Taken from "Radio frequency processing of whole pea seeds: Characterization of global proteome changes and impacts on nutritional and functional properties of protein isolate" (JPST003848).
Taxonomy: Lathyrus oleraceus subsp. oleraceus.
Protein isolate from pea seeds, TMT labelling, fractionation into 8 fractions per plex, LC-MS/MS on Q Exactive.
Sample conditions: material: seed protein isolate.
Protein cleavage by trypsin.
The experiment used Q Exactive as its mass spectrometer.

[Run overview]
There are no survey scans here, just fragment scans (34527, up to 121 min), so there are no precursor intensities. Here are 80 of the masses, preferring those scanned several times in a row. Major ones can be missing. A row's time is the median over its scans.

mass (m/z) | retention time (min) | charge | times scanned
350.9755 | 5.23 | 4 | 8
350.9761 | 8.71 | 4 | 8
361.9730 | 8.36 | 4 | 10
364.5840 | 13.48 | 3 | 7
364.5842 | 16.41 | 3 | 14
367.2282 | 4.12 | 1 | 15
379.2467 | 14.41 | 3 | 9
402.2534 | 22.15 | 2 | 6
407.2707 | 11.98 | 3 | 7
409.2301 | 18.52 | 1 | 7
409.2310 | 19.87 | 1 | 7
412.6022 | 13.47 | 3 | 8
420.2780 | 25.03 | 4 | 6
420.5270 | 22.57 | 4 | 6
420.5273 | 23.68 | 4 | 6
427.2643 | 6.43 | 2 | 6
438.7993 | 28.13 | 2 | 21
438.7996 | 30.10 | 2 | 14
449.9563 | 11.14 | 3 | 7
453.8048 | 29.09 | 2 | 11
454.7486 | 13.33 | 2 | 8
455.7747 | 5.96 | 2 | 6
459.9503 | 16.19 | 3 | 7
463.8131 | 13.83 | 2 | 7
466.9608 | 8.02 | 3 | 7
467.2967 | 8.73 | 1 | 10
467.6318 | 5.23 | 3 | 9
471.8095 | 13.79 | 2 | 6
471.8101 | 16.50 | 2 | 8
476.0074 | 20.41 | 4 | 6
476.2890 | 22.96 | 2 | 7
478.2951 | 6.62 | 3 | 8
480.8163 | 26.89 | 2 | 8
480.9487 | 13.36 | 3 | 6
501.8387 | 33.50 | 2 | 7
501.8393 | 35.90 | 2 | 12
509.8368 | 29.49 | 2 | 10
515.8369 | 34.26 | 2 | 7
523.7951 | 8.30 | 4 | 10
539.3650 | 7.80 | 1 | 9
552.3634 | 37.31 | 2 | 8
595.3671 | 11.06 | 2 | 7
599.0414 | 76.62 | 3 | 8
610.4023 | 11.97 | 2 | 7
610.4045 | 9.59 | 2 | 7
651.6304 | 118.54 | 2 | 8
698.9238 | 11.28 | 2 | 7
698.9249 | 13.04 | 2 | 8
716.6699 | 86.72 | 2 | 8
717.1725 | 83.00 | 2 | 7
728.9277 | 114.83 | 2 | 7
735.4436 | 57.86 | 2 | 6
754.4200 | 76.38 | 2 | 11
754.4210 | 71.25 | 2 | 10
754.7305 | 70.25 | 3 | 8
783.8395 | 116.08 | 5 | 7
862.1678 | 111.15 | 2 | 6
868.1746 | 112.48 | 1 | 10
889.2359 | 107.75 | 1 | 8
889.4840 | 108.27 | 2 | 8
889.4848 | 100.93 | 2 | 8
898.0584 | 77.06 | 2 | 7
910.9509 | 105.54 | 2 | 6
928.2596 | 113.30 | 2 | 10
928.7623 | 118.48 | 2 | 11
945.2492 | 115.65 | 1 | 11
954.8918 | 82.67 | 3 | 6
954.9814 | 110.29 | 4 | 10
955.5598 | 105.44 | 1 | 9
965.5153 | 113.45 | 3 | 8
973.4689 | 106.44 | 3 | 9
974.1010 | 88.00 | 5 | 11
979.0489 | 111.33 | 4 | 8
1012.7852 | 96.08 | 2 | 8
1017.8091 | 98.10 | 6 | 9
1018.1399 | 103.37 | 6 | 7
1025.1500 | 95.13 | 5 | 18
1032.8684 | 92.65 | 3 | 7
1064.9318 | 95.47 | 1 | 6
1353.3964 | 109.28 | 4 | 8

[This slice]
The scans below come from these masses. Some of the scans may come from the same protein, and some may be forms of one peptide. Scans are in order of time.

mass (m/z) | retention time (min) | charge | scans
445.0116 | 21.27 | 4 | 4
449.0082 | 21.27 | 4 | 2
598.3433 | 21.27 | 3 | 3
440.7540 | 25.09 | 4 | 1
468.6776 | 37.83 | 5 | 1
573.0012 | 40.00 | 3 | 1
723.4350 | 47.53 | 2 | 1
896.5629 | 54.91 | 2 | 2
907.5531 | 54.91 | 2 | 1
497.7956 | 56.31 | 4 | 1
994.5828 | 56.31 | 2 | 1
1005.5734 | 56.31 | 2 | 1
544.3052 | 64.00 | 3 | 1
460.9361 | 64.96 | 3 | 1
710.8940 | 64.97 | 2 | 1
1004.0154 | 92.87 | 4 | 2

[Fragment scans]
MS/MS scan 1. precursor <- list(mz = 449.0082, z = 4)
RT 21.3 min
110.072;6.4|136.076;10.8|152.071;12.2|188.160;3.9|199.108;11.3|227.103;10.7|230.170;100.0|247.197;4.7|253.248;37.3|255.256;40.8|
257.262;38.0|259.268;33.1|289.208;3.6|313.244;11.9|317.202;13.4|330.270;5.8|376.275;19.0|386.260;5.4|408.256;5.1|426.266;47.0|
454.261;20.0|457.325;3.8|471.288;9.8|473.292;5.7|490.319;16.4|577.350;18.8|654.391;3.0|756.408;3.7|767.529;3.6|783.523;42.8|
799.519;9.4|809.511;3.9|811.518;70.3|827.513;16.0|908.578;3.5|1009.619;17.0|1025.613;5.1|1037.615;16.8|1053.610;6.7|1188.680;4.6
Hits: no reliable match

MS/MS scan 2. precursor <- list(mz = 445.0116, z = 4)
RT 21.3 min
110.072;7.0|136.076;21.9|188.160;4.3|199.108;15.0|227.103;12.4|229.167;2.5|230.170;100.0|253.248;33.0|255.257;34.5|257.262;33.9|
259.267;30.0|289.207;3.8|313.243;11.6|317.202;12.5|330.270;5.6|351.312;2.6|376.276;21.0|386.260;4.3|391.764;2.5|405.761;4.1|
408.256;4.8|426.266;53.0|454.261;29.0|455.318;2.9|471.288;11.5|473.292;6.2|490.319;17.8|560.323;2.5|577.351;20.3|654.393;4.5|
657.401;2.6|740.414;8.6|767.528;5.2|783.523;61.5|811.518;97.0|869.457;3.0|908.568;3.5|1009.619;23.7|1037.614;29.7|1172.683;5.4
Hits:
1. [TMT6plex]-SHK[TMT6plex]PEYSNK[TMT6plex], probability 0.99
Source protein: Convicilin (cvc, Q9M3X6)
Peak labels:
110.072  imm(H)
136.076  imm(Y)
199.108  int(PE-CO)
227.103  int(PE)
230.170  whole tag
289.207  a1
317.202  b1
376.276  y1
426.266  a2
454.261  b2
455.318  int(K[TMT6plex]P)
473.292  y2-NH3
490.319  y2
560.323  y3-NH3
577.351  y3
740.414  y4
783.523  a3
811.518  b3
869.457  y5
908.568  b4
1009.619  a5
1037.614  b5

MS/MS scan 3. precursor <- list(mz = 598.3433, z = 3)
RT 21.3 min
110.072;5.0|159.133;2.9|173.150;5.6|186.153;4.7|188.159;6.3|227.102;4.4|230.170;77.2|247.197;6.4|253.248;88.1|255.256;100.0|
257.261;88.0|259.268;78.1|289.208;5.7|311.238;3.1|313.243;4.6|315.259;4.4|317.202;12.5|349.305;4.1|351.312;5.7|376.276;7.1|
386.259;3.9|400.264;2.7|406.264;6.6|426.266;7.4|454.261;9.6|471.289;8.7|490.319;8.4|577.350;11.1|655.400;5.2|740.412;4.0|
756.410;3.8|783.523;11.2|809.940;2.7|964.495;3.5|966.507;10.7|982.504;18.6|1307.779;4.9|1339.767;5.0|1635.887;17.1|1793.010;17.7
Compared with scan 2, the neutral mass is about 15.99 Da heavier. The peaks in common include scan 2's b1, b2, y1, y2, y3 and y4.
Hits:
1. [TMT6plex]-SHK[TMT6plex]P[Oxidation]EYSNK[TMT6plex], probability 0.70
Source protein: Convicilin (cvc, Q9M3X6), if the peptide is right
Peak labels:
110.072  imm(H)
230.170  whole tag
289.208  a1
317.202  b1
376.276  y1
406.264  b3++
426.266  a2
454.261  b2
490.319  y2
577.350  y3
740.412  y4
783.523  a3
964.495  y6-H2O
982.504  y6
1339.767  y7
1793.010  p

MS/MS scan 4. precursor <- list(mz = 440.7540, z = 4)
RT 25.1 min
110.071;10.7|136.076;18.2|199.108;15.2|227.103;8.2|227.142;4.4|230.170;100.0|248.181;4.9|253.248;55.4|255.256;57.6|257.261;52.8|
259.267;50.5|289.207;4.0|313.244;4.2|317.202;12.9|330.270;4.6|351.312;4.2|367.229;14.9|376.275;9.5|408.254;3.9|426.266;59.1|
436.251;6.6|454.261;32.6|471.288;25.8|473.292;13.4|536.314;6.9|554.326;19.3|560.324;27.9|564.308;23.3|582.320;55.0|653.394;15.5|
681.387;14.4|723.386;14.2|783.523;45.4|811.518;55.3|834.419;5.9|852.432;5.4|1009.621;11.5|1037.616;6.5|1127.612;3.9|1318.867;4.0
Compared with scan 2, this peptide measures about 17.03 Da lighter. Shared peaks include that scan's b1, b2, b3, b5 and y1. Shifted by that mass: scan 2's y2 to 473.292, y3 to 560.324, y4 to 723.386, y5 to 852.432.
Hits:
1. [TMT6plex]-SHK[TMT6plex]PEYSN[Ammonia-loss]K[TMT6plex], probability 0.75
Source protein: Convicilin (cvc, Q9M3X6), if the peptide is right
Peak labels:
110.071  imm(H)
136.076  imm(Y)
230.170  whole tag
289.207  a1
317.202  b1
376.275  y1
426.266  a2
436.251  y7+++
454.261  b2
473.292  y2
560.324  y3
723.386  y4
783.523  a3
811.518  b3
834.419  y5-H2O
852.432  y5
1009.621  a5
1037.616  b5

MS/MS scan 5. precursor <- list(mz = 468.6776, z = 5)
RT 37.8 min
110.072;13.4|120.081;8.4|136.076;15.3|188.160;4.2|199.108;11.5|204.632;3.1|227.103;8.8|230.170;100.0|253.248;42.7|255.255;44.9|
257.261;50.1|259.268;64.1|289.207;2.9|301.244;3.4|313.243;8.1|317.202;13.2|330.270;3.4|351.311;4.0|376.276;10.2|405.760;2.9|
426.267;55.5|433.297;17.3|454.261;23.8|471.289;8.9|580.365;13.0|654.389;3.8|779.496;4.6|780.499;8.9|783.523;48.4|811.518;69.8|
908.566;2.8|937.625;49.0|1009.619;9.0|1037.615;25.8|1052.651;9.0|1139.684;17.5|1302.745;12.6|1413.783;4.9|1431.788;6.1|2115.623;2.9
Relative to scan 2, this peptide measures about 562.33 Da heavier. Shared peaks include that scan's b1, b2, b3, b4, b5 and y1. Shifted by that mass: scan 2's y2 to 1052.651 (y5 here), y3 to 1139.684 (y6 here), y4 to 1302.745 (y7 here), y5 to 1431.788 (y8 here).
Hits:
1. [TMT6plex]-SHK[TMT6plex]PEYSN[Deamidated]K[TMT6plex]FGK[TMT6plex], probability 0.99
Source protein: Convicilin (cvc, Q9M3X6)
Peak labels:
110.072  imm(H)
120.081  imm(F)
136.076  imm(Y)
199.108  int(PE-CO)
227.103  int(PE)
230.170  whole tag
289.207  a1
317.202  b1
376.276  y1
426.267  a2
433.297  y2
454.261  b2
580.365  y3
783.523  a3
811.518  b3
908.566  b4
937.625  y4
1009.619  a5
1037.615  b5
1052.651  y5
1139.684  y6
1302.745  y7
1413.783  y8-H2O
1431.788  y8

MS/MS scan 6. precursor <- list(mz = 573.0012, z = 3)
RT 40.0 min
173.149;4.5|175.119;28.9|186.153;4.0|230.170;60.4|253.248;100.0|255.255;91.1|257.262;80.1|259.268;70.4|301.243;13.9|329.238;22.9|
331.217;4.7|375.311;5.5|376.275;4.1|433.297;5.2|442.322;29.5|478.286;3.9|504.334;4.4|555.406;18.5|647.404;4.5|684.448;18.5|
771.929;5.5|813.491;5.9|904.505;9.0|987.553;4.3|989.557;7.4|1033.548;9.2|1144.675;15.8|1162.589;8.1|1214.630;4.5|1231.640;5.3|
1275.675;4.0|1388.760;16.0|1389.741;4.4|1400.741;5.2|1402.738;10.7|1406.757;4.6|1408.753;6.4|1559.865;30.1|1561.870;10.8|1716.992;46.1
Hits:
1. [TMT6plex]-VLLEEQEK[TMT6plex]DR, probability 0.99
Source protein: Convicilin (cvc, Q9M3X6)
Peak labels:
175.119  y1
230.170  whole tag
301.243  a1
329.238  b1
442.322  b2
555.406  b3
647.404  y3
684.448  b4
813.491  b5
904.505  y5
1033.548  y6
1162.589  y7
1275.675  y8
1388.760  y9
1716.992  p

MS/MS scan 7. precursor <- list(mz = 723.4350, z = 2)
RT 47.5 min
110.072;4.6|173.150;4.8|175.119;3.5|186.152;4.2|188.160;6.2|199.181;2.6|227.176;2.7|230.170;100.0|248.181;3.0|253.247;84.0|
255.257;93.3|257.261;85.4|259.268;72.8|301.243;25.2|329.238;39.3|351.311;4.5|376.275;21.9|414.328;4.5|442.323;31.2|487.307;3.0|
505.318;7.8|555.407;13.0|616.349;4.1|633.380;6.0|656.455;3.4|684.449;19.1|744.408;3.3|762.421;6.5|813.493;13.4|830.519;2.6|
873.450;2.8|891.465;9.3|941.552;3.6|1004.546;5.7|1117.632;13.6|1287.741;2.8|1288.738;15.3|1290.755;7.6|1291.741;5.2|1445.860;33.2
Compared with scan 6, this peptide measures about 271.13 Da lighter. Shared peaks include that scan's b1, b2, b3, b4 and b5. Moved by the same mass: scan 6's y3 to 376.275 (y1 here), y5 to 633.380 (y3 here), y6 to 762.421 (y4 here), y7 to 891.465 (y5 here), y8 to 1004.546 (y6 here).
Hits:
1. [TMT6plex]-VLLEEQEK[TMT6plex], probability 0.99
Source protein: Convicilin (cvc, Q9M3X6) (or a close relative)
Peak labels:
230.170  whole tag
301.243  a1
329.238  b1
376.275  y1
414.328  a2
442.323  b2
487.307  y2-H2O
505.318  y2
555.407  b3
616.349  y3-NH3
633.380  y3
656.455  a4
684.449  b4
744.408  y4-H2O
762.421  y4
813.493  b5
873.450  y5-H2O
891.465  y5
941.552  b6
1004.546  y6
1117.632  y7
1445.860  p

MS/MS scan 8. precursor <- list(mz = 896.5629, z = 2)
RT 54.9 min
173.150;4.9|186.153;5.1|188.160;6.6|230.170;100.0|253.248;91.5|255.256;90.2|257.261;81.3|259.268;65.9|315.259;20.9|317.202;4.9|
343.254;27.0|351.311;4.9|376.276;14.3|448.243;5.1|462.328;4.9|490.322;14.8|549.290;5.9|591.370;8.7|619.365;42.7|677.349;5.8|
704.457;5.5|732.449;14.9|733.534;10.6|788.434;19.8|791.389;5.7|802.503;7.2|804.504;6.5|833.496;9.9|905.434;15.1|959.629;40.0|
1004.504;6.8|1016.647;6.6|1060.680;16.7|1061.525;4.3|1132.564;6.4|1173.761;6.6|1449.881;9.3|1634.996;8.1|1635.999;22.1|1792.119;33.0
Hits:
1. [TMT6plex]-LFEITPEK[TMT6plex]K[TMT6plex], probability 0.99
Source protein: Convicilin (cvc, Q9M3X6)
Peak labels:
230.170  whole tag
315.259  a1
343.254  b1
376.276  y1
462.328  a2
490.322  b2
591.370  a3
619.365  b3
704.457  a4
732.449  b4
733.534  y2
833.496  b5
959.629  y4
1060.680  y5
1173.761  y6
1449.881  y8
1792.119  p
Probably co-isolated: [TMT6plex]-SMTQNNVGALVVVK[TMT6plex]PGEEK[TMT6plex]/3 at m/z 896.52, with b2 448.243, b3 549.290, b4 677.349, y5 788.434, b5 791.389, b6 905.434, b7 1004.504, b8 1061.525, b9 1132.564

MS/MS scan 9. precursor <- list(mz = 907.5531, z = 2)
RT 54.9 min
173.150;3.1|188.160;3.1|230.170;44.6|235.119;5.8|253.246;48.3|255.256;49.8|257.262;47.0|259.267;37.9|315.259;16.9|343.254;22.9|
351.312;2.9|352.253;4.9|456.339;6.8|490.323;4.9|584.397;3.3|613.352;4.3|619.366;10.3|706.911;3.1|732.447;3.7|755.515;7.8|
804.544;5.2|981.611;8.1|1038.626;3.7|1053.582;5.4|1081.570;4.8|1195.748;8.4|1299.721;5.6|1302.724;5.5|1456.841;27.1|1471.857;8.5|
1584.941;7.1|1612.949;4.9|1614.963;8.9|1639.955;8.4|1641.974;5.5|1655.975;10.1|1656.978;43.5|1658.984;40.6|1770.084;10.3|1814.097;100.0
Hits:
1. [TMT6plex]-LFEITPEK[TMT6plex]K[TMT6plex] plus a sodium ion in place of a proton (+21.982 Da), site not determined, probability 0.40
Source protein: Convicilin (cvc, Q9M3X6), if the peptide is right
Peak labels:
230.170  whole tag
315.259  a1
343.254  b1
490.323  b2
619.366  b3
732.447  b4
981.611  y4
1053.582  a7
1081.570  b7
1195.748  y6
1471.857  y8
1814.097  p

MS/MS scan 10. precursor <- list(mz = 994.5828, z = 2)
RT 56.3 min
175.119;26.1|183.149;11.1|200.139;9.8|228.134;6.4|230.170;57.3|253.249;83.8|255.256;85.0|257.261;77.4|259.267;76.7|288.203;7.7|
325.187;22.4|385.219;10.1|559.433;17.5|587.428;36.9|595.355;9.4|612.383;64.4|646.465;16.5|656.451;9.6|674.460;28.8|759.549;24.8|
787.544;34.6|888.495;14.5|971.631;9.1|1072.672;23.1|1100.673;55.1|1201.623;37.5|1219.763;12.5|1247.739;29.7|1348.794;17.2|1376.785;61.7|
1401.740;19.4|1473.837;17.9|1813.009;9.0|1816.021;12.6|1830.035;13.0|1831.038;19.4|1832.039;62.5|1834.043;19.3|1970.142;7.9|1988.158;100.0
Hits:
1. [TMT6plex]-K[TMT6plex]SLPSEFEPINLR, probability 0.99
Source protein: Convicilin (cvc, Q9M3X6)
Peak labels:
175.119  y1
200.139  int(IN-CO)
228.134  int(IN)
230.170  whole tag
288.203  y2
325.187  int(PIN)
385.219  y3-NH3
559.433  a1
587.428  b1
595.355  y5-NH3
612.383  y5
646.465  a2
656.451  b2-H2O
674.460  b2
759.549  a3
787.544  b3
888.495  y7
971.631  b5
1072.672  a6
1100.673  b6
1201.623  y10
1247.739  b7
1348.794  a8
1376.785  b8
1401.740  y12
1473.837  b9
1988.158  p

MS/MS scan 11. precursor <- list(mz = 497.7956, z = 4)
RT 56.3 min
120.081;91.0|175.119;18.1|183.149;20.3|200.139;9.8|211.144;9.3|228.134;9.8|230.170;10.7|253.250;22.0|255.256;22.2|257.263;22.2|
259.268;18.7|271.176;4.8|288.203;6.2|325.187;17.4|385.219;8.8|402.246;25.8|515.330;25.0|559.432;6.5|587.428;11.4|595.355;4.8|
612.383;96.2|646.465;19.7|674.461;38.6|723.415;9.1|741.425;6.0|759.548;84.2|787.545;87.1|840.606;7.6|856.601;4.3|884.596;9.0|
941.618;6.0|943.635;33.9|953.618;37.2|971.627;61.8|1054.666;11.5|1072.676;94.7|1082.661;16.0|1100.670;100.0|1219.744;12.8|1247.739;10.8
The same neutral mass as scan 10, at another charge and at about the same time. The peaks in common include that scan's b2, b3, b5, b6, b7, y1, y2 and y5.
Hits:
1. [TMT6plex]-K[TMT6plex]SLPSEFEPINLR, probability 0.99
Source protein: Convicilin (cvc, Q9M3X6)
Peak labels:
120.081  imm(F)
175.119  y1
183.149  int(LP-CO)
200.139  int(IN-CO)
211.144  int(LP)
228.134  int(IN)
230.170  whole tag
271.176  y2-NH3
288.203  y2
325.187  int(PIN)
385.219  y3-NH3
402.246  y3
515.330  y4
559.432  a1
587.428  b1
595.355  y5-NH3
612.383  y5
646.465  a2
674.461  b2
723.415  y6-H2O
741.425  y6
759.548  a3
787.545  b3
856.601  a4
884.596  b4
943.635  a5
953.618  b5-H2O
971.627  b5
1072.676  a6
1082.661  b6-H2O
1100.670  b6
1219.744  a7
1247.739  b7

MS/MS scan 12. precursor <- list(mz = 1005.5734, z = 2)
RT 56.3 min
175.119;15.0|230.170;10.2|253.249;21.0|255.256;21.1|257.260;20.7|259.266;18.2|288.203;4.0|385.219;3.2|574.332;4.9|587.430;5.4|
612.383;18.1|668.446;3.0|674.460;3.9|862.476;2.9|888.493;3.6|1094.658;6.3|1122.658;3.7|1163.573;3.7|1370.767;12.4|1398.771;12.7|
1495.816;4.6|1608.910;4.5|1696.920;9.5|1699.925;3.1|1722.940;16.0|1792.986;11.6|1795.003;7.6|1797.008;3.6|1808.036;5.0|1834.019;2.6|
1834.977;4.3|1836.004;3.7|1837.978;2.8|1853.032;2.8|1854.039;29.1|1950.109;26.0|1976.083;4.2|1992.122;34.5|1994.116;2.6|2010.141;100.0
Relative to scan 11, the neutral mass is about 21.98 Da heavier. The peaks in common include that scan's b1, b2, y1, y2 and y5. Moved by the same mass: that scan's b6 to 1122.658.
Hits:
1. [TMT6plex]-K[TMT6plex]SLPSEFEPINLR with a sodium ion in place of a proton (+21.982 Da); the site is not settled, probability 0.90
Source protein: Convicilin (cvc, Q9M3X6)
Peak labels:
175.119  y1
230.170  whole tag
288.203  y2
385.219  y3-NH3
587.430  b1
612.383  y5
674.460  b2
888.493  y7
1094.658  a6
1122.658  b6
1370.767  a8
1398.771  b8
1495.816  b9
1608.910  b10
1722.940  b11
2010.141  p

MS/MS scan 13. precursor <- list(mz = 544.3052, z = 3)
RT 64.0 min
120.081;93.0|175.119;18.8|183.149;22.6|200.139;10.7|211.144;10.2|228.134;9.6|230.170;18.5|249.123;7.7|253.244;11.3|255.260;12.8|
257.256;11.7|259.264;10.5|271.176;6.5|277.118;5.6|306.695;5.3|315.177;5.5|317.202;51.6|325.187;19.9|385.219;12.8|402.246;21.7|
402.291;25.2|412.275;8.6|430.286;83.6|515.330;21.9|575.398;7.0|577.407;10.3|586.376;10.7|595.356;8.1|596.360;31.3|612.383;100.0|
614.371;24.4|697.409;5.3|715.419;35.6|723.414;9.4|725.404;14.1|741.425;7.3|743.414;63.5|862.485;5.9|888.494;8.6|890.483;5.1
Relative to scan 10, this peptide measures about 357.26 Da lighter. Recurring here: scan 10's y1, y5 and y7. Shifted by that mass: that scan's b2 to 317.202 (b1 here), b3 to 430.286 (b2 here), b5 to 614.371 (b4 here), b6 to 743.414 (b5 here), b7 to 890.483 (b6 here).
Hits:
1. [TMT6plex]-SLPSEFEPINLR, probability 0.99
Source protein: Convicilin (cvc, Q9M3X6)
Peak labels:
120.081  imm(F)
175.119  y1
183.149  int(LP-CO)
200.139  int(IN-CO)
211.144  int(LP)
228.134  int(IN)
230.170  whole tag
249.123  int(EF-CO)
271.176  y2-NH3
277.118  int(EF)
306.695  y5++
317.202  b1
325.187  int(PIN)
385.219  y3-NH3
402.246  y3
402.291  a2
412.275  b2-H2O
430.286  b2
515.330  y4
586.376  a4
595.356  y5-NH3
596.360  b4-H2O
612.383  y5
614.371  b4
715.419  a5
723.414  y6-H2O
725.404  b5-H2O
741.425  y6
743.414  b5
862.485  a6
888.494  y7
890.483  b6

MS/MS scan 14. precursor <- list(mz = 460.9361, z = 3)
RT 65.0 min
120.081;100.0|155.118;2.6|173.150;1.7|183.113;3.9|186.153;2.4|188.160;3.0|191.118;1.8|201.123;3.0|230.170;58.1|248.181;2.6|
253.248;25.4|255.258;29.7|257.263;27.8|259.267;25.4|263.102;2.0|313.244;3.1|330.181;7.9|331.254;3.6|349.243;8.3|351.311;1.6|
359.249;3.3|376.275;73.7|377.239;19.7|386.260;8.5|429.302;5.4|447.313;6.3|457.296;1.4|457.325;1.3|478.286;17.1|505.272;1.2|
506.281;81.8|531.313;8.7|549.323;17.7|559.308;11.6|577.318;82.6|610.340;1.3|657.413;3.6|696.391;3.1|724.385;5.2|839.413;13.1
Hits:
1. [TMT6plex]-FEAFD[Dehydrated]LAK[TMT6plex], probability 0.35
Source protein: Convicilin (cvc, Q9M3X6), if the peptide is right
Peak labels:
120.081  imm(F)
230.170  whole tag
349.243  a1
359.249  y1-NH3
376.275  y1
377.239  b1
429.302  y2-H2O
447.313  y2
478.286  a2
506.281  b2
549.323  a3
559.308  b3-H2O
577.318  b3
657.413  y4
696.391  a4
724.385  b4

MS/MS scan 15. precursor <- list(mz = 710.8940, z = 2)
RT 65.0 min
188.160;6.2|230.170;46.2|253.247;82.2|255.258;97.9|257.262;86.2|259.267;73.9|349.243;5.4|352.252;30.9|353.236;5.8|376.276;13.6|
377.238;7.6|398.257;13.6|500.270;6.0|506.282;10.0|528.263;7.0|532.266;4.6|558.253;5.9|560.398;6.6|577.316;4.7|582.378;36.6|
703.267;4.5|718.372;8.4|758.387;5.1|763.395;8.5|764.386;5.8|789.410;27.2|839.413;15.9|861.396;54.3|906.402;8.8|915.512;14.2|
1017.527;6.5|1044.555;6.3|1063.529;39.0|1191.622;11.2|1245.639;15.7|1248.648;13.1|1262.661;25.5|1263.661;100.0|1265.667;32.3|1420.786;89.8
Hits:
1. [TMT6plex]-FEAFDLAK[TMT6plex] and a sodium ion in place of a proton (+21.982 Da), position not fixed by the fragments, probability 0.40
Source protein: Convicilin (cvc, Q9M3X6), if the peptide is right
Peak labels:
230.170  whole tag
349.243  a1
376.276  y1
377.238  b1
506.282  b2
560.398  y3
577.316  b3
861.396  b5
915.512  y6
1044.555  y7
1420.786  p

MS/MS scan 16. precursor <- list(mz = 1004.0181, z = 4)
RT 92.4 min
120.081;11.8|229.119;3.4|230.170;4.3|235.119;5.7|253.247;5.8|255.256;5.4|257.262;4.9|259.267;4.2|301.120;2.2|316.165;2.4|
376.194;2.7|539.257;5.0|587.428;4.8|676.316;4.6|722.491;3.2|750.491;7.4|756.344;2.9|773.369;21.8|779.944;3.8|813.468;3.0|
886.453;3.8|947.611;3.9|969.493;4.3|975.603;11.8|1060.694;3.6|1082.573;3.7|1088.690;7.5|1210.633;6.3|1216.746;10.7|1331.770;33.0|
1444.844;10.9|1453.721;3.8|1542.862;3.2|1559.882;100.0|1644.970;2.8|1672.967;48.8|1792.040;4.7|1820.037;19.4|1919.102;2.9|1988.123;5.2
Hits:
1. [+229.1629]-K[+229.1629]YPQLQDLDLFVSC[+45.9877]VEINEGALM[+15.9949]LPHYNSR, probability 0.90
Source protein: Convicilin (cvc, Q9M3X6)
Peak labels:
120.081  imm(F)
229.119  int(DL)
230.170  whole tag
235.119  int(PH)
376.194  y3
539.257  y4
587.428  b1
676.316  y5
722.491  a2
750.491  b2
756.344  y6-NH3
773.369  y6
886.453  y7
947.611  a4
969.493  y8-CH4SO
975.603  b4
1060.694  a5
1082.573  y9-CH4SO
1088.690  b5
1210.633  y11-CH4SO
1216.746  b6
1331.770  b7
1444.844  b8
1453.721  y13-CH4SO
1542.862  b9-NH3
1559.882  b9
1644.970  a10
1672.967  b10
1792.040  a11
1820.037  b11
1919.102  b12
1988.123  b13-H2O

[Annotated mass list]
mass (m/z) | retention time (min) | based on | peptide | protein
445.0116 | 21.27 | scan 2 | [TMT6plex]-SHK[TMT6plex]PEYSNK[TMT6plex] | cvc
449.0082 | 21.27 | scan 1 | unassigned | -
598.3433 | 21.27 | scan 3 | [TMT6plex]-SHK[TMT6plex]P[Oxidation]EYSNK[TMT6plex] (uncertain) | cvc, if the peptide is right
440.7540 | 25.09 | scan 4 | [TMT6plex]-SHK[TMT6plex]PEYSN[Ammonia-loss]K[TMT6plex] (uncertain) | cvc, if the peptide is right
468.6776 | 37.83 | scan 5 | [TMT6plex]-SHK[TMT6plex]PEYSN[Deamidated]K[TMT6plex]FGK[TMT6plex] | cvc
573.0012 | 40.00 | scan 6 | [TMT6plex]-VLLEEQEK[TMT6plex]DR | cvc
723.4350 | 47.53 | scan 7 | [TMT6plex]-VLLEEQEK[TMT6plex] | cvc (or a close relative)
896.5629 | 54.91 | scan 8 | [TMT6plex]-LFEITPEK[TMT6plex]K[TMT6plex] | cvc
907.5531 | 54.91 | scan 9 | [TMT6plex]-LFEITPEK[TMT6plex]K[TMT6plex] with a sodium ion in place of a proton (+21.982 Da); the site is not settled (only a guess) | cvc, if the peptide is right
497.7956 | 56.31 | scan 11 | [TMT6plex]-K[TMT6plex]SLPSEFEPINLR | cvc
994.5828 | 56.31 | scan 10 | [TMT6plex]-K[TMT6plex]SLPSEFEPINLR | cvc
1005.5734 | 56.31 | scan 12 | [TMT6plex]-K[TMT6plex]SLPSEFEPINLR, carrying a sodium ion in place of a proton (+21.982 Da) at an undetermined site | cvc
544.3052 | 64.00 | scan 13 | [TMT6plex]-SLPSEFEPINLR | cvc
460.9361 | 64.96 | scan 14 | [TMT6plex]-FEAFD[Dehydrated]LAK[TMT6plex] (only a guess) | cvc, if the peptide is right
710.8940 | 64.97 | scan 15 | [TMT6plex]-FEAFDLAK[TMT6plex] with a sodium ion in place of a proton (+21.982 Da) (unlocalised) (only a guess) | cvc, if the peptide is right
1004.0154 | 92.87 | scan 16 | [+229.1629]-K[+229.1629]YPQLQDLDLFVSC[+45.9877]VEINEGALM[+15.9949]LPHYNSR | cvc

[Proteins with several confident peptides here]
- Scans 2, 5, 6, 7, 8, 10, 11, 12, 13 and 16: 8 peptides of Convicilin (cvc, Q9M3X6). These scans cover residues 361-370 and 403-465 of its 613 residues. 1 of the peptides could also come from a close relative. Scans 3, 4, 9, 14 and 15 may belong here too.